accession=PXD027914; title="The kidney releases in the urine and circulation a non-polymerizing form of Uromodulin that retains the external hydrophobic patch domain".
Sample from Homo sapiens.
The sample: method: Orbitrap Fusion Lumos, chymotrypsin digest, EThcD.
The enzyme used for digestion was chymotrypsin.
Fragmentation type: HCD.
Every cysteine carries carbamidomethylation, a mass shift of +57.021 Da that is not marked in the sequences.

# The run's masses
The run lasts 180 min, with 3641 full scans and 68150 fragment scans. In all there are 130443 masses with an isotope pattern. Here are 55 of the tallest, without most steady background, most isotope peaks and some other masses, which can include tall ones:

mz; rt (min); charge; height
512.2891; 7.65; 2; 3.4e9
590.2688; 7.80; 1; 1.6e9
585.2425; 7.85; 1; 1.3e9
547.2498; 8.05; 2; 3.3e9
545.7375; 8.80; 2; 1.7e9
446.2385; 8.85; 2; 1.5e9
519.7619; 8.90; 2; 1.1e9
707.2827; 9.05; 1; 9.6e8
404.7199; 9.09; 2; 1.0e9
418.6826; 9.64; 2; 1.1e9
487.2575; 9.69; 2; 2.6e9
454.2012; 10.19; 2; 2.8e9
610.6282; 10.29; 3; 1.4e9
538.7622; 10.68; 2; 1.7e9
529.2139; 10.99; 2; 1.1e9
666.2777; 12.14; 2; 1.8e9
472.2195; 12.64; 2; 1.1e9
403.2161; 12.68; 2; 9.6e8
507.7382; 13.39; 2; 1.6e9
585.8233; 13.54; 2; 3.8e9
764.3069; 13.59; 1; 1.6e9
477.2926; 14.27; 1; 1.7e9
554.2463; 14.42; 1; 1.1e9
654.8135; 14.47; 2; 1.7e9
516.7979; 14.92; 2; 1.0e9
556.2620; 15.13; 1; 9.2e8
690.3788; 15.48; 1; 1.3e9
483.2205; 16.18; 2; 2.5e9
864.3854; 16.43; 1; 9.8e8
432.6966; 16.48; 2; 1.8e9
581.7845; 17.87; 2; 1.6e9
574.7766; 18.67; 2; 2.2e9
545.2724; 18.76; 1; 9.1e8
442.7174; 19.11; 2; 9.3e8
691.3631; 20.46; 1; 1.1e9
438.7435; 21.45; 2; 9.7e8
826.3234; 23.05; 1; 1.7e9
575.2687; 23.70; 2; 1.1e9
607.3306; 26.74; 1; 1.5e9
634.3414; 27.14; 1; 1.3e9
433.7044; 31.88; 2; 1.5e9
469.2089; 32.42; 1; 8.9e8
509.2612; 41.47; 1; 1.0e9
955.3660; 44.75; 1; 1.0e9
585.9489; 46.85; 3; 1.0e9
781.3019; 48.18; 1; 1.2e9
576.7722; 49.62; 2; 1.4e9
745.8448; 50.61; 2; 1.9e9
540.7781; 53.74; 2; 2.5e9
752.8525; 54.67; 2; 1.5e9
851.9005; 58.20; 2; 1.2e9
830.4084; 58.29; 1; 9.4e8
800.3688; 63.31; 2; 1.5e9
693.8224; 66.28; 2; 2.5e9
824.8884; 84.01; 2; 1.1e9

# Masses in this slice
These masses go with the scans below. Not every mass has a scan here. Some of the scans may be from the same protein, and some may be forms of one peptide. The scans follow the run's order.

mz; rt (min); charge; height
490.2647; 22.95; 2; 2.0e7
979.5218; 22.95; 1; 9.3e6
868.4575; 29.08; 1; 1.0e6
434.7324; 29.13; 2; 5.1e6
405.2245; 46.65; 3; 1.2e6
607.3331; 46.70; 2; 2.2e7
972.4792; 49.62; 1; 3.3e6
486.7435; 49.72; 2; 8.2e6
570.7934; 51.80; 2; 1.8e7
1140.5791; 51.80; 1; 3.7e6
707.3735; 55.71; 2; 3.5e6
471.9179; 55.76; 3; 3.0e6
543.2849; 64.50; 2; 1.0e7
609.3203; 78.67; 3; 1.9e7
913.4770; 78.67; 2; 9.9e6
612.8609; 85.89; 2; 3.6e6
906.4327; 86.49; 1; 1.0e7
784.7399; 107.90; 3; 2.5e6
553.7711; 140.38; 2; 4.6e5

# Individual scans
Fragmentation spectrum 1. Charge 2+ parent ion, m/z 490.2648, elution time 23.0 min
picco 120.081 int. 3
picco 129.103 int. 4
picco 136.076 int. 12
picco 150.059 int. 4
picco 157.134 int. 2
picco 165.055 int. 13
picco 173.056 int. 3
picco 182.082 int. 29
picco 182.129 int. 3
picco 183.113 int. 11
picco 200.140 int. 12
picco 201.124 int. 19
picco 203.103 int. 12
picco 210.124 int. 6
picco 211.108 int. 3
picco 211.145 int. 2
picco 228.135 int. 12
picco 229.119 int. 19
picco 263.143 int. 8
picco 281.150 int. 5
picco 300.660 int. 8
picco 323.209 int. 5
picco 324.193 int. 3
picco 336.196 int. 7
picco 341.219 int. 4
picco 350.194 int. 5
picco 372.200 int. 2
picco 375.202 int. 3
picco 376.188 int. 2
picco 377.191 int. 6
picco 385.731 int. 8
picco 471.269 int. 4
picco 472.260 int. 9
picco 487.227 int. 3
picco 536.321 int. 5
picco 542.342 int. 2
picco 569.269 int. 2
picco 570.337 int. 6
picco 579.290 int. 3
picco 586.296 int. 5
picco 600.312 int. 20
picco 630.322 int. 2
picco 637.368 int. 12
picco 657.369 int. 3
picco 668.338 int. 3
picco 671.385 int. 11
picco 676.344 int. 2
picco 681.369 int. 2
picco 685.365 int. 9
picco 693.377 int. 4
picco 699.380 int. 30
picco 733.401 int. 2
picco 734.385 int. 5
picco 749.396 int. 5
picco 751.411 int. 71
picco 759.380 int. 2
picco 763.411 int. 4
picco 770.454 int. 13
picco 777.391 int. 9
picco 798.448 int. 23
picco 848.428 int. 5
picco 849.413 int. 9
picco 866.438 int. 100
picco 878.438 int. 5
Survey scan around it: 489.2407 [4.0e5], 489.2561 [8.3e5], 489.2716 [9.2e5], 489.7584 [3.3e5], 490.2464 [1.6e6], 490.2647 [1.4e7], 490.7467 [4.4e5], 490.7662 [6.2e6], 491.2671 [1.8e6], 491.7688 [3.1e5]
ID: IDNTRVVY - 99%
Peak assignments:
picco 120.081 int. 3 ?
picco 129.103 int. 4 ?
picco 136.076 int. 12 immonium Y
picco 150.059 int. 4 ?
picco 157.134 int. 2 ?
picco 165.055 int. 13 ?
picco 173.056 int. 3 ?
picco 182.082 int. 29 y(1)+
picco 182.129 int. 3 ?
picco 183.113 int. 11 ?
picco 200.140 int. 12 ?
picco 201.124 int. 19 a(2)+
picco 203.103 int. 12 ?
picco 210.124 int. 6 ?
picco 211.108 int. 3 b(2)-H2O+
picco 211.145 int. 2 ?
picco 228.135 int. 12 ?
picco 229.119 int. 19 b(2)+
picco 263.143 int. 8 ?
picco 281.150 int. 5 y(2)+
picco 300.660 int. 8 b(5)++
picco 323.209 int. 5 ?
picco 324.193 int. 3 ?
picco 336.196 int. 7 ?
picco 341.219 int. 4 ?
picco 350.194 int. 5 b(6)++
picco 372.200 int. 2 int NTR
picco 375.202 int. 3 ?
picco 376.188 int. 2 ?
picco 377.191 int. 6 ?
picco 385.731 int. 8 ?
picco 471.269 int. 4 int NTRV
picco 472.260 int. 9 ?
picco 487.227 int. 3 int DNTR
picco 536.321 int. 5 y(4)+
picco 542.342 int. 2 ?
picco 569.269 int. 2 ?
picco 570.337 int. 6 ?
picco 579.290 int. 3 ?
picco 586.296 int. 5 ?
picco 600.312 int. 20 b(5)+
picco 630.322 int. 2 ?
picco 637.368 int. 12 y(5)+
picco 657.369 int. 3 ?
picco 668.338 int. 3 ?
picco 671.385 int. 11 a(6)+
picco 676.344 int. 2 ?
picco 681.369 int. 2 b(6)-H2O+
picco 685.365 int. 9 ?
picco 693.377 int. 4 ?
picco 699.380 int. 30 b(6)+
picco 733.401 int. 2 y(6)-H2O+
picco 734.385 int. 5 y(6)-NH3+
picco 749.396 int. 5 ?
picco 751.411 int. 71 y(6)+
picco 759.380 int. 2 ?
picco 763.411 int. 4 ?
picco 770.454 int. 13 a(7)+
picco 777.391 int. 9 ?
picco 798.448 int. 23 b(7)+
picco 848.428 int. 5 y(7)-H2O+
picco 849.413 int. 9 y(7)-NH3+
picco 866.438 int. 100 y(7)+
picco 878.438 int. 5 ?

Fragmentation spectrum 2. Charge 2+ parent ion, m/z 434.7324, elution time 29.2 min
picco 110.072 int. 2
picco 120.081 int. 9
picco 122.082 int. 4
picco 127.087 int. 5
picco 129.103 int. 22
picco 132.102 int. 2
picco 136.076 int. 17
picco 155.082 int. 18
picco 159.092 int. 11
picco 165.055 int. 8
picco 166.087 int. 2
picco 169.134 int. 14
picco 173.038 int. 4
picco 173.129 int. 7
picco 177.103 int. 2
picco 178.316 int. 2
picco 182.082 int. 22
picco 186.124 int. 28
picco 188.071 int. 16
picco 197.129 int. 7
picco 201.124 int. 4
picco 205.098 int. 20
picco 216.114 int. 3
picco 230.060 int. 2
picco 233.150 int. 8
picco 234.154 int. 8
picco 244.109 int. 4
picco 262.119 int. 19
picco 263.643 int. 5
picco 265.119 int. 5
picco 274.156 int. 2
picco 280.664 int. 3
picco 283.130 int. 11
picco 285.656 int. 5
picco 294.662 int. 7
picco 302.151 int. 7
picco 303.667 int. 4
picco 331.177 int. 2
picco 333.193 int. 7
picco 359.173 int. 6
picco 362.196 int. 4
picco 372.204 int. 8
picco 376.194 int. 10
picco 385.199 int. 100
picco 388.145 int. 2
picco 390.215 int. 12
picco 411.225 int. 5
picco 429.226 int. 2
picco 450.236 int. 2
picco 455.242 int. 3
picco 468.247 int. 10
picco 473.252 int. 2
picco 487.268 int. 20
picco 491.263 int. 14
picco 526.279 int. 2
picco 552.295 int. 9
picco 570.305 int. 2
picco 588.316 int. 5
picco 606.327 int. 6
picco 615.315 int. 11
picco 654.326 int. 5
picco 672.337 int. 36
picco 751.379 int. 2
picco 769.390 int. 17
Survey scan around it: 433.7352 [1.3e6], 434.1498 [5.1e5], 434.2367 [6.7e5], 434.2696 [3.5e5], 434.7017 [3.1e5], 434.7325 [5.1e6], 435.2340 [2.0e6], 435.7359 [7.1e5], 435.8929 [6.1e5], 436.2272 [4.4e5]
ID: VPGFGKTY - 99%
Peak assignments:
picco 110.072 int. 2 ?
picco 120.081 int. 9 immonium F
picco 122.082 int. 4 ?
picco 127.087 int. 5 int PG-CO
picco 129.103 int. 22 ?
picco 132.102 int. 2 ?
picco 136.076 int. 17 immonium Y
picco 155.082 int. 18 int PG
picco 159.092 int. 11 ?
picco 165.055 int. 8 ?
picco 166.087 int. 2 ?
picco 169.134 int. 14 a(2)+
picco 173.038 int. 4 ?
picco 173.129 int. 7 ?
picco 177.103 int. 2 int GF-CO
picco 178.316 int. 2 ?
picco 182.082 int. 22 y(1)+
picco 186.124 int. 28 int GK
picco 188.071 int. 16 ?
picco 197.129 int. 7 b(2)+
picco 201.124 int. 4 ?
picco 205.098 int. 20 int GF
picco 216.114 int. 3 ?
picco 230.060 int. 2 ?
picco 233.150 int. 8 ?
picco 234.154 int. 8 ?
picco 244.109 int. 4 ?
picco 262.119 int. 19 int GFG
picco 263.643 int. 5 ?
picco 265.119 int. 5 y(2)-H2O+
picco 274.156 int. 2 ?
picco 280.664 int. 3 ?
picco 283.130 int. 11 y(2)+
picco 285.656 int. 5 ?
picco 294.662 int. 7 ?
picco 302.151 int. 7 int PGF
picco 303.667 int. 4 ?
picco 331.177 int. 2 ?
picco 333.193 int. 7 int FGK
picco 359.173 int. 6 int PGFG
picco 362.196 int. 4 ?
picco 372.204 int. 8 ?
picco 376.194 int. 10 y(7)-H2O++
picco 385.199 int. 100 y(7)++
picco 388.145 int. 2 ?
picco 390.215 int. 12 int GFGK
picco 411.225 int. 5 y(3)+
picco 429.226 int. 2 ?
picco 450.236 int. 2 y(4)-H2O+
picco 455.242 int. 3 ?
picco 468.247 int. 10 y(4)+
picco 473.252 int. 2 ?
picco 487.268 int. 20 int PGFGK
picco 491.263 int. 14 ?
picco 526.279 int. 2 ?
picco 552.295 int. 9 ?
picco 570.305 int. 2 ?
picco 588.316 int. 5 int PGFGKT
picco 606.327 int. 6 ?
picco 615.315 int. 11 y(5)+
picco 654.326 int. 5 y(6)-H2O+
picco 672.337 int. 36 y(6)+
picco 751.379 int. 2 y(7)-H2O+
picco 769.390 int. 17 y(7)+

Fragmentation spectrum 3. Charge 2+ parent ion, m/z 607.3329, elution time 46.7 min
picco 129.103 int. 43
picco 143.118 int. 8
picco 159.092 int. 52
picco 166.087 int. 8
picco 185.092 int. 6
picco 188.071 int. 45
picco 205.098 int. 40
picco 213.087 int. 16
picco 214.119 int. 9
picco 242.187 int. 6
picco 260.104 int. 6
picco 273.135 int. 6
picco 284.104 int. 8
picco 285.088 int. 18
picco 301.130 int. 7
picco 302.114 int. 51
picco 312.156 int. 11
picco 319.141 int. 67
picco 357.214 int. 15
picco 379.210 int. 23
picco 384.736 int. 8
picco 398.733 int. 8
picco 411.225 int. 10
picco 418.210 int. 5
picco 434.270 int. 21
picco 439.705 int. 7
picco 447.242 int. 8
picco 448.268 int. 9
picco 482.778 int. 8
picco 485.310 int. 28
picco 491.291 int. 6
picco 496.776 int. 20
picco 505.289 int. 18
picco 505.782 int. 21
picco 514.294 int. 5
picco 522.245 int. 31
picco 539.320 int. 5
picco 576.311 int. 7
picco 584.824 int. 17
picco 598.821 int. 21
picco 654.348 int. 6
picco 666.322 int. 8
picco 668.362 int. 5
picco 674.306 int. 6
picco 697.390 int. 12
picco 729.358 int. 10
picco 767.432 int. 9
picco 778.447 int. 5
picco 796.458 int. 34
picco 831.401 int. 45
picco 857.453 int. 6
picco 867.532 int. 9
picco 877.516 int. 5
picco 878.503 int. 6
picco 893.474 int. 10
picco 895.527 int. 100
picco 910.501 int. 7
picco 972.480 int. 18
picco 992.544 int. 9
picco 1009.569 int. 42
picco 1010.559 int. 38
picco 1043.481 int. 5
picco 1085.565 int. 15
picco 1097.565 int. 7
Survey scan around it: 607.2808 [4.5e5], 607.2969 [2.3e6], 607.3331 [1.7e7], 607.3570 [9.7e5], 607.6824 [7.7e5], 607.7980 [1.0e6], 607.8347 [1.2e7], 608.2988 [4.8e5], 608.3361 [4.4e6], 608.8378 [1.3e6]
ID: KLDKPDVVNW - 99%
Peak assignments:
picco 129.103 int. 43 ?
picco 143.118 int. 8 ?
picco 159.092 int. 52 immonium W
picco 166.087 int. 8 ?
picco 185.092 int. 6 int PD-CO
picco 188.071 int. 45 ?
picco 205.098 int. 40 y(1)+
picco 213.087 int. 16 int PD
picco 214.119 int. 9 int VN
picco 242.187 int. 6 b(2)+
picco 260.104 int. 6 ?
picco 273.135 int. 6 ?
picco 284.104 int. 8 ?
picco 285.088 int. 18 ?
picco 301.130 int. 7 y(2)-H2O+
picco 302.114 int. 51 y(2)-NH3+
picco 312.156 int. 11 int PDV
picco 319.141 int. 67 y(2)+
picco 357.214 int. 15 b(3)+
picco 379.210 int. 23 ?
picco 384.736 int. 8 ?
picco 398.733 int. 8 b(7)++
picco 411.225 int. 10 int PDVV
picco 418.210 int. 5 y(3)+
picco 434.270 int. 21 ?
picco 439.705 int. 7 ?
picco 447.242 int. 8 ?
picco 448.268 int. 9 b(8)++
picco 482.778 int. 8 ?
picco 485.310 int. 28 b(4)+
picco 491.291 int. 6 ?
picco 496.776 int. 20 b(9)-NH3++
picco 505.289 int. 18 b(9)++
picco 505.782 int. 21 ?
picco 514.294 int. 5 ?
picco 522.245 int. 31 ?
picco 539.320 int. 5 ?
picco 576.311 int. 7 ?
picco 584.824 int. 17 ?
picco 598.821 int. 21 parent-NH3++
picco 654.348 int. 6 ?
picco 666.322 int. 8 ?
picco 668.362 int. 5 ?
picco 674.306 int. 6 ?
picco 697.390 int. 12 b(6)+
picco 729.358 int. 10 y(6)+
picco 767.432 int. 9 ?
picco 778.447 int. 5 b(7)-H2O+
picco 796.458 int. 34 b(7)+
picco 831.401 int. 45 ?
picco 857.453 int. 6 y(7)+
picco 867.532 int. 9 a(8)+
picco 877.516 int. 5 b(8)-H2O+
picco 878.503 int. 6 b(8)-NH3+
picco 893.474 int. 10 ?
picco 895.527 int. 100 b(8)+
picco 910.501 int. 7 ?
picco 972.480 int. 18 y(8)+
picco 992.544 int. 9 b(9)-NH3+
picco 1009.569 int. 42 b(9)+
picco 1010.559 int. 38 ?
picco 1043.481 int. 5 ?
picco 1085.565 int. 15 y(9)+
picco 1097.565 int. 7 ?

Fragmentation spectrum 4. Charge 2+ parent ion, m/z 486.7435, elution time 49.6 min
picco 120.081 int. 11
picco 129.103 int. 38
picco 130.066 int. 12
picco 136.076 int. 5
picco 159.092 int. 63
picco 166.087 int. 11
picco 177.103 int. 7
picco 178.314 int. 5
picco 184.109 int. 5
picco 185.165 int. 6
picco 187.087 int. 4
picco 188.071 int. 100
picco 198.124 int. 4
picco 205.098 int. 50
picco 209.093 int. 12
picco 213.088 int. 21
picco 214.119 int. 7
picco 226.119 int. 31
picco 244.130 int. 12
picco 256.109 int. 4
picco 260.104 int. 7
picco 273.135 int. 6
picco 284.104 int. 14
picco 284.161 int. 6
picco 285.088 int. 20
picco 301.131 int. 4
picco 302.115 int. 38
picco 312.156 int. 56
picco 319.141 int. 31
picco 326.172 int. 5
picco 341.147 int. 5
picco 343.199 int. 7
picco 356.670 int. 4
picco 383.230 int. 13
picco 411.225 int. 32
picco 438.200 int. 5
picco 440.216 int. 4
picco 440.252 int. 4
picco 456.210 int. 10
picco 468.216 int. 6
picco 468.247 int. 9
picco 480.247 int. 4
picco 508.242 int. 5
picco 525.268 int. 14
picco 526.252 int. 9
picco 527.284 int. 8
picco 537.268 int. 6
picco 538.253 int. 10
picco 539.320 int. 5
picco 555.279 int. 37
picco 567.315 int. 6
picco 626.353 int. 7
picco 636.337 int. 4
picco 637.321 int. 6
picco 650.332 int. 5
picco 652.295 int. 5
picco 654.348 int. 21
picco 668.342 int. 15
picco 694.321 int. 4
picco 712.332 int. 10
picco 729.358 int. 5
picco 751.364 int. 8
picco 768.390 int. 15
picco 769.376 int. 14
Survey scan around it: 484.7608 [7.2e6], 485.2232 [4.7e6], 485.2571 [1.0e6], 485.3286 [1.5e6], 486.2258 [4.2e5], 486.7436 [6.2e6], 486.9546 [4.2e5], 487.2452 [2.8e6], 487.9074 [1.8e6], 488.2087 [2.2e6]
Relative to scan 3, the neutral mass is about 241.18 Da lighter. Shared peaks include that scan's y(1)+, y(2)+ and y(6)+. Moved by the same mass: that scan's b(4)+ to 244.130 (b(2)+ here), b(6)+ to 456.210 (b(4)+ here), b(7)+ to 555.279 (b(5)+ here), b(8)+ to 654.348 (b(6)+ here), b(9)+ to 768.390 (b(7)+ here).
ID: DKPDVVNW - 95%
Peak assignments:
picco 120.081 int. 11 ?
picco 129.103 int. 38 ?
picco 130.066 int. 12 ?
picco 136.076 int. 5 ?
picco 159.092 int. 63 immonium W
picco 166.087 int. 11 ?
picco 177.103 int. 7 ?
picco 178.314 int. 5 ?
picco 184.109 int. 5 ?
picco 185.165 int. 6 ?
picco 187.087 int. 4 y(1)-H2O+
picco 188.071 int. 100 ?
picco 198.124 int. 4 ?
picco 205.098 int. 50 y(1)+
picco 209.093 int. 12 ?
picco 213.088 int. 21 ?
picco 214.119 int. 7 ?
picco 226.119 int. 31 b(2)-H2O+
picco 244.130 int. 12 b(2)+
picco 256.109 int. 4 ?
picco 260.104 int. 7 ?
picco 273.135 int. 6 ?
picco 284.104 int. 14 ?
picco 284.161 int. 6 ?
picco 285.088 int. 20 ?
picco 301.131 int. 4 y(2)-H2O+
picco 302.115 int. 38 y(2)-NH3+
picco 312.156 int. 56 int PDV
picco 319.141 int. 31 y(2)+
picco 326.172 int. 5 ?
picco 341.147 int. 5 ?
picco 343.199 int. 7 ?
picco 356.670 int. 4 ?
picco 383.230 int. 13 ?
picco 411.225 int. 32 int PDVV
picco 438.200 int. 5 b(4)-H2O+
picco 440.216 int. 4 ?
picco 440.252 int. 4 int KPDV
picco 456.210 int. 10 b(4)+
picco 468.216 int. 6 ?
picco 468.247 int. 9 ?
picco 480.247 int. 4 ?
picco 508.242 int. 5 ?
picco 525.268 int. 14 int PDVVN
picco 526.252 int. 9 ?
picco 527.284 int. 8 a(5)+
picco 537.268 int. 6 b(5)-H2O+
picco 538.253 int. 10 b(5)-NH3+
picco 539.320 int. 5 ?
picco 555.279 int. 37 b(5)+
picco 567.315 int. 6 ?
picco 626.353 int. 7 a(6)+
picco 636.337 int. 4 b(6)-H2O+
picco 637.321 int. 6 b(6)-NH3+
picco 650.332 int. 5 ?
picco 652.295 int. 5 ?
picco 654.348 int. 21 b(6)+
picco 668.342 int. 15 ?
picco 694.321 int. 4 ?
picco 712.332 int. 10 y(6)-NH3+
picco 729.358 int. 5 y(6)+
picco 751.364 int. 8 b(7)-NH3+
picco 768.390 int. 15 b(7)+
picco 769.376 int. 14 ?

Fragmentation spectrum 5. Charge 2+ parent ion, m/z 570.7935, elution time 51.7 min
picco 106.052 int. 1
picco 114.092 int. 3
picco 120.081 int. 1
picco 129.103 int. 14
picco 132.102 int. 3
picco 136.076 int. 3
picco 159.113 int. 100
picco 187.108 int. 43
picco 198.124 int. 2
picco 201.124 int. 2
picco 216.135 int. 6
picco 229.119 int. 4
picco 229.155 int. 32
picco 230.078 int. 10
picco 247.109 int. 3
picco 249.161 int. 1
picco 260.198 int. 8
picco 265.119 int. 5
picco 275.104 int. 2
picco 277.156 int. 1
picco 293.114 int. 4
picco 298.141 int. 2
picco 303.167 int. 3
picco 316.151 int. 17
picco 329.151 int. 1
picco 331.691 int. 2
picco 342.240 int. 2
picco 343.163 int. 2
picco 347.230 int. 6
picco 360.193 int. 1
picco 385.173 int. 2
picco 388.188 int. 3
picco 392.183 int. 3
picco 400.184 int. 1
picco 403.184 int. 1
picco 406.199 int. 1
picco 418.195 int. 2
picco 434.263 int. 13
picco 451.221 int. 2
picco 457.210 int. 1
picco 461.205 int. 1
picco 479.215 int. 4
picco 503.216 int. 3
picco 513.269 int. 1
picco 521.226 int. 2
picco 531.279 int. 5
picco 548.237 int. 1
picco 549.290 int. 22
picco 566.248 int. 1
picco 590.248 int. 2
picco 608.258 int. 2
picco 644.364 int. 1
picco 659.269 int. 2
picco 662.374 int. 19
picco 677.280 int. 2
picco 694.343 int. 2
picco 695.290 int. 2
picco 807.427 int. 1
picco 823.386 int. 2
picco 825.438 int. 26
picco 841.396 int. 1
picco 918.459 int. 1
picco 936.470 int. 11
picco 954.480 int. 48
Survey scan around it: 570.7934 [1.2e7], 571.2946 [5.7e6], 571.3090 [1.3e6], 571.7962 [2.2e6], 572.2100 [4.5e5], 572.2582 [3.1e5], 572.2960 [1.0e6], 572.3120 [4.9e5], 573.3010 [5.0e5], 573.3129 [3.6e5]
ID: SVEYLDSSKL - 99%
Peak assignments:
picco 106.052 int. 1 ?
picco 114.092 int. 3 y(1)-H2O+
picco 120.081 int. 1 ?
picco 129.103 int. 14 ?
picco 132.102 int. 3 y(1)+
picco 136.076 int. 3 immonium Y
picco 159.113 int. 100 a(2)+
picco 187.108 int. 43 b(2)+
picco 198.124 int. 2 int SK-H2O
picco 201.124 int. 2 int VE-CO
picco 216.135 int. 6 int SK
picco 229.119 int. 4 int VE
picco 229.155 int. 32 ?
picco 230.078 int. 10 ?
picco 247.109 int. 3 ?
picco 249.161 int. 1 int YL-CO
picco 260.198 int. 8 y(2)+
picco 265.119 int. 5 int EY-CO
picco 275.104 int. 2 int EY-H2O
picco 277.156 int. 1 int YL
picco 293.114 int. 4 int EY
picco 298.141 int. 2 b(3)-H2O+
picco 303.167 int. 3 int SSK
picco 316.151 int. 17 b(3)+
picco 329.151 int. 1 ?
picco 331.691 int. 2 y(6)++
picco 342.240 int. 2 ?
picco 343.163 int. 2 ?
picco 347.230 int. 6 y(3)+
picco 360.193 int. 1 ?
picco 385.173 int. 2 ?
picco 388.188 int. 3 int EYL-H2O
picco 392.183 int. 3 int VEY
picco 400.184 int. 1 ?
picco 403.184 int. 1 int LDSS
picco 406.199 int. 1 int EYL
picco 418.195 int. 2 int DSSK
picco 434.263 int. 13 y(4)+
picco 451.221 int. 2 a(4)+
picco 457.210 int. 1 ?
picco 461.205 int. 1 b(4)-H2O+
picco 479.215 int. 4 b(4)+
picco 503.216 int. 3 ?
picco 513.269 int. 1 ?
picco 521.226 int. 2 int EYLD
picco 531.279 int. 5 y(5)-H2O+
picco 548.237 int. 1 ?
picco 549.290 int. 22 y(5)+
picco 566.248 int. 1 ?
picco 590.248 int. 2 ?
picco 608.258 int. 2 ?
picco 644.364 int. 1 y(6)-H2O+
picco 659.269 int. 2 ?
picco 662.374 int. 19 y(6)+
picco 677.280 int. 2 ?
picco 694.343 int. 2 ?
picco 695.290 int. 2 ?
picco 807.427 int. 1 y(7)-H2O+
picco 823.386 int. 2 ?
picco 825.438 int. 26 y(7)+
picco 841.396 int. 1 ?
picco 918.459 int. 1 ?
picco 936.470 int. 11 y(8)-H2O+
picco 954.480 int. 48 y(8)+

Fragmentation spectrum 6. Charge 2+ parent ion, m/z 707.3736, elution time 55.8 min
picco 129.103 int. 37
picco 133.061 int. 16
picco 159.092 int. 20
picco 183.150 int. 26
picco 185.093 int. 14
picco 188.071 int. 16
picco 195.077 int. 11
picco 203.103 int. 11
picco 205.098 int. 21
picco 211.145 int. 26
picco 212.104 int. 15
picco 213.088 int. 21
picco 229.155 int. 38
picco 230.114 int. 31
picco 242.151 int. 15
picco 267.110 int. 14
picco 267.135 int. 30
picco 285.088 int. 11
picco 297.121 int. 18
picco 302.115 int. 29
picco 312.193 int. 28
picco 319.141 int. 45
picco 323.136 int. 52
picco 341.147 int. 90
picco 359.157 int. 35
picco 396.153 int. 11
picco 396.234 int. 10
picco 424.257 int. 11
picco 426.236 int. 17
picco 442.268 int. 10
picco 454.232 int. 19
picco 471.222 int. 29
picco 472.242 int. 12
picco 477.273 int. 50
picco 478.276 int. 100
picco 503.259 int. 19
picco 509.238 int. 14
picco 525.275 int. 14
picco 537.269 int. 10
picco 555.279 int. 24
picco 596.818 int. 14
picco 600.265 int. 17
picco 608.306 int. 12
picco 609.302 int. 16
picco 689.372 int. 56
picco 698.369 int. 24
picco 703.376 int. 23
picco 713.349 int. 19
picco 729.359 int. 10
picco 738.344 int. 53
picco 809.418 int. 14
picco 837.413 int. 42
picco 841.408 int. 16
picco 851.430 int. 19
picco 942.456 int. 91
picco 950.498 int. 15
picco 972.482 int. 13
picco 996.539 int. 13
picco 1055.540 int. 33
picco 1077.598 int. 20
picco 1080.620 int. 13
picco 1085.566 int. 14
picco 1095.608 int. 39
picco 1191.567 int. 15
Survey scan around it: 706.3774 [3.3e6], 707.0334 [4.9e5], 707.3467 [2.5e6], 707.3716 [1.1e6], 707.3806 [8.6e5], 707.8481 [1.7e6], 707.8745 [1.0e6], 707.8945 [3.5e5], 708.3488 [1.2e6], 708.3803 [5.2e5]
Relative to scan 3, this peptide measures about 200.08 Da heavier. Recurring here: that scan's y(1)+, y(2)+, y(6)+, y(8)+ and y(9)+. Moved by the same mass: that scan's b(2)+ to 442.268 (b(4)+ here), b(7)+ to 996.539 (b(9)+ here), b(8)+ to 1095.608 (b(10)+ here).
ID: EAKLDKPDVVNW - 99%
Peak assignments:
picco 129.103 int. 37 ?
picco 133.061 int. 16 ?
picco 159.092 int. 20 immonium W
picco 183.150 int. 26 ?
picco 185.093 int. 14 ?
picco 188.071 int. 16 ?
picco 195.077 int. 11 ?
picco 203.103 int. 11 ?
picco 205.098 int. 21 y(1)+
picco 211.145 int. 26 ?
picco 212.104 int. 15 ?
picco 213.088 int. 21 ?
picco 229.155 int. 38 ?
picco 230.114 int. 31 ?
picco 242.151 int. 15 ?
picco 267.110 int. 14 ?
picco 267.135 int. 30 ?
picco 285.088 int. 11 ?
picco 297.121 int. 18 ?
picco 302.115 int. 29 y(2)-NH3+
picco 312.193 int. 28 ?
picco 319.141 int. 45 y(2)+
picco 323.136 int. 52 ?
picco 341.147 int. 90 ?
picco 359.157 int. 35 ?
picco 396.153 int. 11 ?
picco 396.234 int. 10 ?
picco 424.257 int. 11 b(4)-H2O+
picco 426.236 int. 17 ?
picco 442.268 int. 10 b(4)+
picco 454.232 int. 19 ?
picco 471.222 int. 29 ?
picco 472.242 int. 12 ?
picco 477.273 int. 50 ?
picco 478.276 int. 100 ?
picco 503.259 int. 19 ?
picco 509.238 int. 14 ?
picco 525.275 int. 14 ?
picco 537.269 int. 10 ?
picco 555.279 int. 24 ?
picco 596.818 int. 14 b(11)-NH3++
picco 600.265 int. 17 ?
picco 608.306 int. 12 ?
picco 609.302 int. 16 ?
picco 689.372 int. 56 ?
picco 698.369 int. 24 parent-H2O++
picco 703.376 int. 23 ?
picco 713.349 int. 19 ?
picco 729.359 int. 10 y(6)+
picco 738.344 int. 53 ?
picco 809.418 int. 14 ?
picco 837.413 int. 42 ?
picco 841.408 int. 16 ?
picco 851.430 int. 19 ?
picco 942.456 int. 91 ?
picco 950.498 int. 15 ?
picco 972.482 int. 13 y(8)+
picco 996.539 int. 13 b(9)+
picco 1055.540 int. 33 ?
picco 1077.598 int. 20 b(10)-H2O+
picco 1080.620 int. 13 ?
picco 1085.566 int. 14 y(9)+
picco 1095.608 int. 39 b(10)+
picco 1191.567 int. 15 ?

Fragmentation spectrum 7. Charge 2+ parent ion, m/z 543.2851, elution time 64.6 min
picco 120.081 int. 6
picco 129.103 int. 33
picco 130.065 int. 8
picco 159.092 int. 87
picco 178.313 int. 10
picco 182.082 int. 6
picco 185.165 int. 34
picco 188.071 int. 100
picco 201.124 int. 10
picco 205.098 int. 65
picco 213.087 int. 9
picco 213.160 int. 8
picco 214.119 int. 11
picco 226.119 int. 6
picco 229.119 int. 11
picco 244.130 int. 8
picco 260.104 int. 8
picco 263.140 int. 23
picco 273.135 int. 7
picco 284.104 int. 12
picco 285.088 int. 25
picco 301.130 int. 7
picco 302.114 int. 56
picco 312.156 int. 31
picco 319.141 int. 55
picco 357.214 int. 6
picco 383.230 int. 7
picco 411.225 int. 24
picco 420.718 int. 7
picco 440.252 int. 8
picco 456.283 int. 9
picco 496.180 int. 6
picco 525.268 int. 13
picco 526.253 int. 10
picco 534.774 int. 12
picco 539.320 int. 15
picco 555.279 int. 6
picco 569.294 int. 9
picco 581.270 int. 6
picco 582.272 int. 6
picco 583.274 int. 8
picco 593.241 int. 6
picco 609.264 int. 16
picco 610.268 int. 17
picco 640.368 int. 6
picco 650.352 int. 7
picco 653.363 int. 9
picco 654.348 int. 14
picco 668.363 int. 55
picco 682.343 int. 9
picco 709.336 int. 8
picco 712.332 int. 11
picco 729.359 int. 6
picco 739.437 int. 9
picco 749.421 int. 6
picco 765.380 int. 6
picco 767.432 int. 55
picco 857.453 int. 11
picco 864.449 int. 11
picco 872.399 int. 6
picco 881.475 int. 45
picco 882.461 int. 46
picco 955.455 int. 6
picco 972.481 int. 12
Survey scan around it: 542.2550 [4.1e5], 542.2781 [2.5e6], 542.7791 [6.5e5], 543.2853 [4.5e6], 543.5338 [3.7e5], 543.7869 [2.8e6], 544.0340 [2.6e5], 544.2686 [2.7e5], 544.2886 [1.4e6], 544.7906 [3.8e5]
Relative to scan 4, the neutral mass is about 113.08 Da heavier. Shared peaks include that scan's y(1)+, y(2)+ and y(6)+. Moved by the same mass: scan 4's b(2)+ to 357.214 (b(3)+ here), b(4)+ to 569.294 (b(5)+ here), b(5)+ to 668.363 (b(6)+ here), b(6)+ to 767.432 (b(7)+ here), b(7)+ to 881.475 (b(8)+ here).
ID: LDKPDVVNW - 99%
Peak assignments:
picco 120.081 int. 6 ?
picco 129.103 int. 33 ?
picco 130.065 int. 8 ?
picco 159.092 int. 87 immonium W
picco 178.313 int. 10 ?
picco 182.082 int. 6 ?
picco 185.165 int. 34 ?
picco 188.071 int. 100 ?
picco 201.124 int. 10 a(2)+
picco 205.098 int. 65 y(1)+
picco 213.087 int. 9 int PD
picco 213.160 int. 8 ?
picco 214.119 int. 11 int VN
picco 226.119 int. 6 ?
picco 229.119 int. 11 b(2)+
picco 244.130 int. 8 int DK
picco 260.104 int. 8 ?
picco 263.140 int. 23 ?
picco 273.135 int. 7 ?
picco 284.104 int. 12 ?
picco 285.088 int. 25 ?
picco 301.130 int. 7 y(2)-H2O+
picco 302.114 int. 56 y(2)-NH3+
picco 312.156 int. 31 int PDV
picco 319.141 int. 55 y(2)+
picco 357.214 int. 6 b(3)+
picco 383.230 int. 7 ?
picco 411.225 int. 24 int PDVV
picco 420.718 int. 7 y(7)-NH3++
picco 440.252 int. 8 int KPDV
picco 456.283 int. 9 ?
picco 496.180 int. 6 ?
picco 525.268 int. 13 int PDVVN
picco 526.253 int. 10 ?
picco 534.774 int. 12 parent-NH3++
picco 539.320 int. 15 ?
picco 555.279 int. 6 ?
picco 569.294 int. 9 b(5)+
picco 581.270 int. 6 ?
picco 582.272 int. 6 ?
picco 583.274 int. 8 ?
picco 593.241 int. 6 ?
picco 609.264 int. 16 ?
picco 610.268 int. 17 ?
picco 640.368 int. 6 a(6)+
picco 650.352 int. 7 b(6)-H2O+
picco 653.363 int. 9 ?
picco 654.348 int. 14 ?
picco 668.363 int. 55 b(6)+
picco 682.343 int. 9 ?
picco 709.336 int. 8 ?
picco 712.332 int. 11 y(6)-NH3+
picco 729.359 int. 6 y(6)+
picco 739.437 int. 9 a(7)+
picco 749.421 int. 6 b(7)-H2O+
picco 765.380 int. 6 ?
picco 767.432 int. 55 b(7)+
picco 857.453 int. 11 y(7)+
picco 864.449 int. 11 b(8)-NH3+
picco 872.399 int. 6 ?
picco 881.475 int. 45 b(8)+
picco 882.461 int. 46 ?
picco 955.455 int. 6 y(8)-NH3+
picco 972.481 int. 12 y(8)+

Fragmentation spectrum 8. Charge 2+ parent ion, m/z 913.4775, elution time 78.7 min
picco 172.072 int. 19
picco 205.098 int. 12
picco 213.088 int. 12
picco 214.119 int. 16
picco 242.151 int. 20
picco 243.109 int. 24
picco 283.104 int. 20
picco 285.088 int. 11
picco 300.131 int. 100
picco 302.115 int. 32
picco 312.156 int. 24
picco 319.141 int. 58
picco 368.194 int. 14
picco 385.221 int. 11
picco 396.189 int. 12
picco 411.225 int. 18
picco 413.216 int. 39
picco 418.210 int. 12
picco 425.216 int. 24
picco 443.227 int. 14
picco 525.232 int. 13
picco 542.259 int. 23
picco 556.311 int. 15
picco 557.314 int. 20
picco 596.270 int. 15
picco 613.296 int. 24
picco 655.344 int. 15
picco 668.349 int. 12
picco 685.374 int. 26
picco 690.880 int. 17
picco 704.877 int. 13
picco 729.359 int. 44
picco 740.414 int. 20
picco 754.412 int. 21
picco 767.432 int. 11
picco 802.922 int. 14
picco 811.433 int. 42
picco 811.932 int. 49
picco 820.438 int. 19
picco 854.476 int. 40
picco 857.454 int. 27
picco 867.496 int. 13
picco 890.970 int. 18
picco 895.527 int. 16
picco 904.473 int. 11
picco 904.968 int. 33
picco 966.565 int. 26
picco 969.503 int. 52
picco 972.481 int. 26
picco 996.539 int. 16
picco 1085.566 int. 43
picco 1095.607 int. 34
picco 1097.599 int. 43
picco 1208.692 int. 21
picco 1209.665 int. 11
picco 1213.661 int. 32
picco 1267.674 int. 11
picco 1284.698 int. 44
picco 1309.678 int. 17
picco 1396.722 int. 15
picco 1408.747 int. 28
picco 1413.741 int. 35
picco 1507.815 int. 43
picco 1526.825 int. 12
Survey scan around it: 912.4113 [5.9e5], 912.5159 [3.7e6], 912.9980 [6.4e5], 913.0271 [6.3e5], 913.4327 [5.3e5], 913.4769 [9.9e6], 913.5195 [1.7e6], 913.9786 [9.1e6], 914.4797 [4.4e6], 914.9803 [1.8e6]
Against scan 6, this peptide measures about 412.21 Da heavier. Shared peaks include scan 6's y(1)+, y(2)+, y(6)+, y(8)+ and y(9)+. Shifted by that mass: that scan's b(4)+ to 854.476 (b(8)+ here), b(9)+ to 1408.747 (b(13)+ here), b(10)+ to 1507.815 (b(14)+ here).
ID: GNQLEAKLDKPDVVNW - 99%
Peak assignments:
picco 172.072 int. 19 b(2)+
picco 205.098 int. 12 y(1)+
picco 213.088 int. 12 int PD
picco 214.119 int. 16 int VN
picco 242.151 int. 20 int QL
picco 243.109 int. 24 int NQ
picco 283.104 int. 20 b(3)-NH3+
picco 285.088 int. 11 ?
picco 300.131 int. 100 b(3)+
picco 302.115 int. 32 y(2)-NH3+
picco 312.156 int. 24 int PDV
picco 319.141 int. 58 y(2)+
picco 368.194 int. 14 ?
picco 385.221 int. 11 a(4)+
picco 396.189 int. 12 b(4)-NH3+
picco 411.225 int. 18 int PDVV
picco 413.216 int. 39 b(4)+
picco 418.210 int. 12 y(3)+
picco 425.216 int. 24 ?
picco 443.227 int. 14 ?
picco 525.232 int. 13 b(5)-NH3+
picco 542.259 int. 23 b(5)+
picco 556.311 int. 15 ?
picco 557.314 int. 20 ?
picco 596.270 int. 15 b(6)-NH3+
picco 613.296 int. 24 b(6)+
picco 655.344 int. 15 b(12)++
picco 668.349 int. 12 ?
picco 685.374 int. 26 ?
picco 690.880 int. 17 ?
picco 704.877 int. 13 b(13)++
picco 729.359 int. 44 y(6)+
picco 740.414 int. 20 ?
picco 754.412 int. 21 b(14)++
picco 767.432 int. 11 ?
picco 802.922 int. 14 b(15)-NH3++
picco 811.433 int. 42 b(15)++
picco 811.932 int. 49 b(15)++ iso1
picco 820.438 int. 19 ?
picco 854.476 int. 40 b(8)+
picco 857.454 int. 27 y(7)+
picco 867.496 int. 13 ?
picco 890.970 int. 18 ?
picco 895.527 int. 16 ?
picco 904.473 int. 11 parent-H2O++
picco 904.968 int. 33 parent-NH3++
picco 966.565 int. 26 ?
picco 969.503 int. 52 b(9)+
picco 972.481 int. 26 y(8)+
picco 996.539 int. 16 ?
picco 1085.566 int. 43 y(9)+
picco 1095.607 int. 34 ?
picco 1097.599 int. 43 b(10)+
picco 1208.692 int. 21 ?
picco 1209.665 int. 11 ?
picco 1213.661 int. 32 y(10)+
picco 1267.674 int. 11 y(11)-NH3+
picco 1284.698 int. 44 y(11)+
picco 1309.678 int. 17 b(12)+
picco 1396.722 int. 15 y(12)-NH3+
picco 1408.747 int. 28 b(13)+
picco 1413.741 int. 35 y(12)+
picco 1507.815 int. 43 b(14)+
picco 1526.825 int. 12 y(13)+

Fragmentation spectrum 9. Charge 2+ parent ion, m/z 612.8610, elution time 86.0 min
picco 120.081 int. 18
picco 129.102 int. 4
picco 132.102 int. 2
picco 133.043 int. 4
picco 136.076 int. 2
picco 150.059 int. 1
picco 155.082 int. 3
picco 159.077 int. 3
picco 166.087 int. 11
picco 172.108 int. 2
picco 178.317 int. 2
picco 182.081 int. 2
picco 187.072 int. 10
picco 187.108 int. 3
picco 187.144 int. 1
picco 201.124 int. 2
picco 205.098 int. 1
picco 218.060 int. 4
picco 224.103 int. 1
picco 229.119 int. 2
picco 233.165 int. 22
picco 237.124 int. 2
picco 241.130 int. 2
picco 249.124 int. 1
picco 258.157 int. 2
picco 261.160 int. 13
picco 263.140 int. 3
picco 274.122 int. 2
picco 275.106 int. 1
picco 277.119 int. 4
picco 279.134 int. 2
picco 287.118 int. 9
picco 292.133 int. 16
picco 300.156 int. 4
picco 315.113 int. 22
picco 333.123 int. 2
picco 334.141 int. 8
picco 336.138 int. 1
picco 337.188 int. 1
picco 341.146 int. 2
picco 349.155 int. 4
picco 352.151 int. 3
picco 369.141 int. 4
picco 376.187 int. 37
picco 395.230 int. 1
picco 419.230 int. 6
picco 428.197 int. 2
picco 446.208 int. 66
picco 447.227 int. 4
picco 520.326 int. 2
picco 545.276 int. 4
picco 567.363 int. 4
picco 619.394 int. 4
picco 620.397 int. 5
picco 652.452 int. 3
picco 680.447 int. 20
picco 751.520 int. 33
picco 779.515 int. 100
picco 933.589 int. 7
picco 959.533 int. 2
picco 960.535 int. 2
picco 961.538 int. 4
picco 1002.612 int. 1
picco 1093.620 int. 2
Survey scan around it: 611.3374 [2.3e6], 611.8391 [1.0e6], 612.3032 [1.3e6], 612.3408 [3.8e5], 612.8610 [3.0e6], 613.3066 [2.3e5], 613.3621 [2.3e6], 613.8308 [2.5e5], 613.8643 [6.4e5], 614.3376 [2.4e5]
ID: TRPVILVPGCL - 99%
Peak assignments:
picco 120.081 int. 18 ?
picco 129.102 int. 4 ?
picco 132.102 int. 2 y(1)+
picco 133.043 int. 4 immonium C(cam)
picco 136.076 int. 2 ?
picco 150.059 int. 1 ?
picco 155.082 int. 3 int PG
picco 159.077 int. 3 ?
picco 166.087 int. 11 ?
picco 172.108 int. 2 ?
picco 178.317 int. 2 ?
picco 182.081 int. 2 ?
picco 187.072 int. 10 ?
picco 187.108 int. 3 ?
picco 187.144 int. 1 ?
picco 201.124 int. 2 ?
picco 205.098 int. 1 ?
picco 218.060 int. 4 int GC
picco 224.103 int. 1 ?
picco 229.119 int. 2 ?
picco 233.165 int. 22 ?
picco 237.124 int. 2 ?
picco 241.130 int. 2 b(2)-NH3+
picco 249.124 int. 1 ?
picco 258.157 int. 2 b(2)+
picco 261.160 int. 13 ?
picco 263.140 int. 3 ?
picco 274.122 int. 2 y(2)-H2O+
picco 275.106 int. 1 ?
picco 277.119 int. 4 ?
picco 279.134 int. 2 ?
picco 287.118 int. 9 ?
picco 292.133 int. 16 y(2)+
picco 300.156 int. 4 ?
picco 315.113 int. 22 int PGC
picco 333.123 int. 2 ?
picco 334.141 int. 8 ?
picco 336.138 int. 1 ?
picco 337.188 int. 1 ?
picco 341.146 int. 2 ?
picco 349.155 int. 4 y(3)+
picco 352.151 int. 3 ?
picco 369.141 int. 4 ?
picco 376.187 int. 37 ?
picco 395.230 int. 1 ?
picco 419.230 int. 6 ?
picco 428.197 int. 2 y(4)-H2O+
picco 446.208 int. 66 y(4)+
picco 447.227 int. 4 ?
picco 520.326 int. 2 ?
picco 545.276 int. 4 y(5)+
picco 567.363 int. 4 b(5)+
picco 619.394 int. 4 ?
picco 620.397 int. 5 ?
picco 652.452 int. 3 a(6)+
picco 680.447 int. 20 b(6)+
picco 751.520 int. 33 a(7)+
picco 779.515 int. 100 b(7)+
picco 933.589 int. 7 b(9)+
picco 959.533 int. 2 ?
picco 960.535 int. 2 ?
picco 961.538 int. 4 ?
picco 1002.612 int. 1 ?
picco 1093.620 int. 2 b(10)+

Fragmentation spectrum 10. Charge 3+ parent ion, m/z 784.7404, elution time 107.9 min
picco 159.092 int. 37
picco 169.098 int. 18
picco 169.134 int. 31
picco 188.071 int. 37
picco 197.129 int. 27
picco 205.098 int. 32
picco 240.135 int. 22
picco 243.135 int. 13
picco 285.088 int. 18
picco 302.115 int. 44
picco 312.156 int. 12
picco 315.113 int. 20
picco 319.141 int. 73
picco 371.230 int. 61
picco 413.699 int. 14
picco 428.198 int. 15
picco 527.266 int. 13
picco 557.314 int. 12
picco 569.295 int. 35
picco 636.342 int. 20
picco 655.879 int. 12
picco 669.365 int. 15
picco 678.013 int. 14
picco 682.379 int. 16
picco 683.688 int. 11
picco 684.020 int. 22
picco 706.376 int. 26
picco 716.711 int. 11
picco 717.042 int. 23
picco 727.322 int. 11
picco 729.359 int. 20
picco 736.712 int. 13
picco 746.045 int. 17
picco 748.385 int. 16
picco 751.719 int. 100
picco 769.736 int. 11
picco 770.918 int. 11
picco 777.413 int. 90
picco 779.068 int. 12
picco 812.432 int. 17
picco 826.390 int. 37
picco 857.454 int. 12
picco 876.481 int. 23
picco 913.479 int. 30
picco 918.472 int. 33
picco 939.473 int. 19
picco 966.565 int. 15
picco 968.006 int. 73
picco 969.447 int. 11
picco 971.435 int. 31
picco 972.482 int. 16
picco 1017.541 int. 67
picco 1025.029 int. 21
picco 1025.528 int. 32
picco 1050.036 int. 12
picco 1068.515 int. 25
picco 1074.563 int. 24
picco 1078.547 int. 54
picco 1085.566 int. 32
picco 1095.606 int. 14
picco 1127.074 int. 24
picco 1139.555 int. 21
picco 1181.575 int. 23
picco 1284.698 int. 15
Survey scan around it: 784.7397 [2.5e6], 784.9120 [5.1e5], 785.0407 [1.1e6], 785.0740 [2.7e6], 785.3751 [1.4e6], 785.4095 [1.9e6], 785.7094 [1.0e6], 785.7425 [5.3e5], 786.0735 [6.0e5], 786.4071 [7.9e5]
Compared with scan 8, this peptide measures about 526.26 Da heavier. Recurring here: that scan's y(1)+, y(2)+, y(6)+, y(7)+, y(8)+, y(9)+ and y(11)+. Moved by the same mass, divided by the ion's charge: scan 8's b(3)+ to 826.390 (b(8)+ here), b(4)+ to 939.473 (b(9)+ here), b(5)+ to 1068.515 (b(10)+ here), b(6)+ to 1139.555 (b(11)+ here), b(12)++ to 918.472 (b(17)++ here).
ID: VPGCLGNQLEAKLDKPDVVNW - 99%
Peak assignments:
picco 159.092 int. 37 immonium W
picco 169.098 int. 18 ?
picco 169.134 int. 31 a(2)+
picco 188.071 int. 37 ?
picco 197.129 int. 27 b(2)+
picco 205.098 int. 32 y(1)+
picco 240.135 int. 22 ?
picco 243.135 int. 13 int LE
picco 285.088 int. 18 ?
picco 302.115 int. 44 y(2)-NH3+
picco 312.156 int. 12 int PDV
picco 315.113 int. 20 int PGC
picco 319.141 int. 73 y(2)+
picco 371.230 int. 61 ?
picco 413.699 int. 14 ?
picco 428.198 int. 15 int PGCL
picco 527.266 int. 13 b(5)+
picco 557.314 int. 12 ?
picco 569.295 int. 35 ?
picco 636.342 int. 20 ?
picco 655.879 int. 12 ?
picco 669.365 int. 15 ?
picco 678.013 int. 14 ?
picco 682.379 int. 16 ?
picco 683.688 int. 11 ?
picco 684.020 int. 22 ?
picco 706.376 int. 26 ?
picco 716.711 int. 11 ?
picco 717.042 int. 23 ?
picco 727.322 int. 11 ?
picco 729.359 int. 20 y(6)+
picco 736.712 int. 13 ?
picco 746.045 int. 17 ?
picco 748.385 int. 16 b(14)++
picco 751.719 int. 100 y(20)+++
picco 769.736 int. 11 ?
picco 770.918 int. 11 ?
picco 777.413 int. 90 ?
picco 779.068 int. 12 parent-NH3+++
picco 812.432 int. 17 b(15)++
picco 826.390 int. 37 b(8)+
picco 857.454 int. 12 y(7)+
picco 876.481 int. 23 ?
picco 913.479 int. 30 y(16)++
picco 918.472 int. 33 b(17)++
picco 939.473 int. 19 b(9)+
picco 966.565 int. 15 ?
picco 968.006 int. 73 b(18)++
picco 969.447 int. 11 ?
picco 971.435 int. 31 ?
picco 972.482 int. 16 y(8)+
picco 1017.541 int. 67 b(19)++
picco 1025.029 int. 21 ?
picco 1025.528 int. 32 ?
picco 1050.036 int. 12 y(18)++
picco 1068.515 int. 25 b(10)+
picco 1074.563 int. 24 b(20)++
picco 1078.547 int. 54 y(19)++
picco 1085.566 int. 32 y(9)+
picco 1095.606 int. 14 ?
picco 1127.074 int. 24 y(20)++
picco 1139.555 int. 21 b(11)+
picco 1181.575 int. 23 ?
picco 1284.698 int. 15 y(11)+
Probably mixed in: TDPVGVLYEDGDDTVATRSTEL (3+, m/z 785.04): b(6)+ 569.295, b(7)+ 682.379, y(6)+ 706.376, y(7)+ 777.413, y(8)+ 876.481

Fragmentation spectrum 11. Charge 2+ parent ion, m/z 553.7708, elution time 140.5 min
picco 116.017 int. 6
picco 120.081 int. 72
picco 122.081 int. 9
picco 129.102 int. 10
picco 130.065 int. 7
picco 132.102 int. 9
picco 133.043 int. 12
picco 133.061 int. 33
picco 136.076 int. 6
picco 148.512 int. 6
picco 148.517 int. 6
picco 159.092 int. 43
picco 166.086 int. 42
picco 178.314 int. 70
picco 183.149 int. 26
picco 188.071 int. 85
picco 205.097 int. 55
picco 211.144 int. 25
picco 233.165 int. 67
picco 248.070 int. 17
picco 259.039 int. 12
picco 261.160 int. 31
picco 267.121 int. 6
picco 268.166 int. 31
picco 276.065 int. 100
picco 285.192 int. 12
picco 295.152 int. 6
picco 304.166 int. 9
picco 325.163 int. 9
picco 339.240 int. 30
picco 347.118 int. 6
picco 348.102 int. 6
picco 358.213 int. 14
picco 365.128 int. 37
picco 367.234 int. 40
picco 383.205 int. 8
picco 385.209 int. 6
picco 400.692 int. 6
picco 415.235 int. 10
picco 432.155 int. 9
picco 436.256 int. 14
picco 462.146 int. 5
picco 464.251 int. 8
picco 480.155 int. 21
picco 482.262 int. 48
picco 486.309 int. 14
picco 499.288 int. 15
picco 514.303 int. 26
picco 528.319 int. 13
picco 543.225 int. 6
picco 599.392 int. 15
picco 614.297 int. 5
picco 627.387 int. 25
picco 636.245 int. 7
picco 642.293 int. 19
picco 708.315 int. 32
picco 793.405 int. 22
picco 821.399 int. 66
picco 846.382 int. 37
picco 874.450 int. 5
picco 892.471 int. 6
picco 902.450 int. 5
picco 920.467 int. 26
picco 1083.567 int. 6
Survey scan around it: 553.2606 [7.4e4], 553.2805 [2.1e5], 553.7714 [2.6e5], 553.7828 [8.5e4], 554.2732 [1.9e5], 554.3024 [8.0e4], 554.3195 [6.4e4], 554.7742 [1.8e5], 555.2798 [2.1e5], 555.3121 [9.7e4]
ID: FLPLGVDCW - 99%
Peak assignments:
picco 116.017 int. 6 ?
picco 120.081 int. 72 immonium F
picco 122.081 int. 9 ?
picco 129.102 int. 10 ?
picco 130.065 int. 7 ?
picco 132.102 int. 9 ?
picco 133.043 int. 12 immonium C(cam)
picco 133.061 int. 33 ?
picco 136.076 int. 6 ?
picco 148.512 int. 6 ?
picco 148.517 int. 6 ?
picco 159.092 int. 43 immonium W
picco 166.086 int. 42 ?
picco 178.314 int. 70 ?
picco 183.149 int. 26 ?
picco 188.071 int. 85 ?
picco 205.097 int. 55 y(1)+
picco 211.144 int. 25 ?
picco 233.165 int. 67 a(2)+
picco 248.070 int. 17 ?
picco 259.039 int. 12 ?
picco 261.160 int. 31 b(2)+
picco 267.121 int. 6 ?
picco 268.166 int. 31 int PLG
picco 276.065 int. 100 ?
picco 285.192 int. 12 ?
picco 295.152 int. 6 ?
picco 304.166 int. 9 ?
picco 325.163 int. 9 ?
picco 339.240 int. 30 ?
picco 347.118 int. 6 y(2)-H2O+
picco 348.102 int. 6 ?
picco 358.213 int. 14 b(3)+
picco 365.128 int. 37 y(2)+
picco 367.234 int. 40 int PLGV
picco 383.205 int. 8 ?
picco 385.209 int. 6 int LGVD
picco 400.692 int. 6 ?
picco 415.235 int. 10 ?
picco 432.155 int. 9 int GVDC
picco 436.256 int. 14 ?
picco 462.146 int. 5 y(3)-H2O+
picco 464.251 int. 8 ?
picco 480.155 int. 21 y(3)+
picco 482.262 int. 48 int PLGVD
picco 486.309 int. 14 ?
picco 499.288 int. 15 ?
picco 514.303 int. 26 ?
picco 528.319 int. 13 b(5)+
picco 543.225 int. 6 ?
picco 599.392 int. 15 a(6)+
picco 614.297 int. 5 ?
picco 627.387 int. 25 b(6)+
picco 636.245 int. 7 y(5)+
picco 642.293 int. 19 int PLGVDC
picco 708.315 int. 32 ?
picco 793.405 int. 22 ?
picco 821.399 int. 66 ?
picco 846.382 int. 37 y(7)+
picco 874.450 int. 5 a(8)+
picco 892.471 int. 6 ?
picco 902.450 int. 5 b(8)+
picco 920.467 int. 26 ?
picco 1083.567 int. 6 ?

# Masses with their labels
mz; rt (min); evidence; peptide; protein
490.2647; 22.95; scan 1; IDNTRVVY; LCAT
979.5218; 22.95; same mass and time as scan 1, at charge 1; IDNTRVVY; LCAT
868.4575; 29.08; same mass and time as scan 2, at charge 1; VPGFGKTY; LCAT
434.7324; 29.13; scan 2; VPGFGKTY; LCAT
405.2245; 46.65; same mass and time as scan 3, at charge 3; KLDKPDVVNW; LCAT
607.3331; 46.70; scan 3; KLDKPDVVNW; LCAT
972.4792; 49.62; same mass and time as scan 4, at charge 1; DKPDVVNW; LCAT
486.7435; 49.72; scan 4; DKPDVVNW; LCAT
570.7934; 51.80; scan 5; SVEYLDSSKL; LCAT
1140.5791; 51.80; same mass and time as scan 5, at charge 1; SVEYLDSSKL; LCAT
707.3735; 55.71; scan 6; EAKLDKPDVVNW; LCAT
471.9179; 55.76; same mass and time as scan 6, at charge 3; EAKLDKPDVVNW; LCAT
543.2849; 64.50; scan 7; LDKPDVVNW; LCAT
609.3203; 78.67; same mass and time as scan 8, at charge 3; GNQLEAKLDKPDVVNW; LCAT
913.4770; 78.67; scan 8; GNQLEAKLDKPDVVNW; LCAT
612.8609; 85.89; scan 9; TRPVILVPGCL; LCAT
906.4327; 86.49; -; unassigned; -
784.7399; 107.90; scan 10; VPGCLGNQLEAKLDKPDVVNW; LCAT
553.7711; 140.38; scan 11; FLPLGVDCW; LCAT

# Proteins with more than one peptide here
- Scans 1, 2, 3, 4, 5, 6, 7, 8, 9, 10 and 11: 11 peptides of Phosphatidylcholine-sterol acyltransferase (LCAT, P04180). These scans cover residues 46-72, 91-107 and 124-141 of its 440 residues.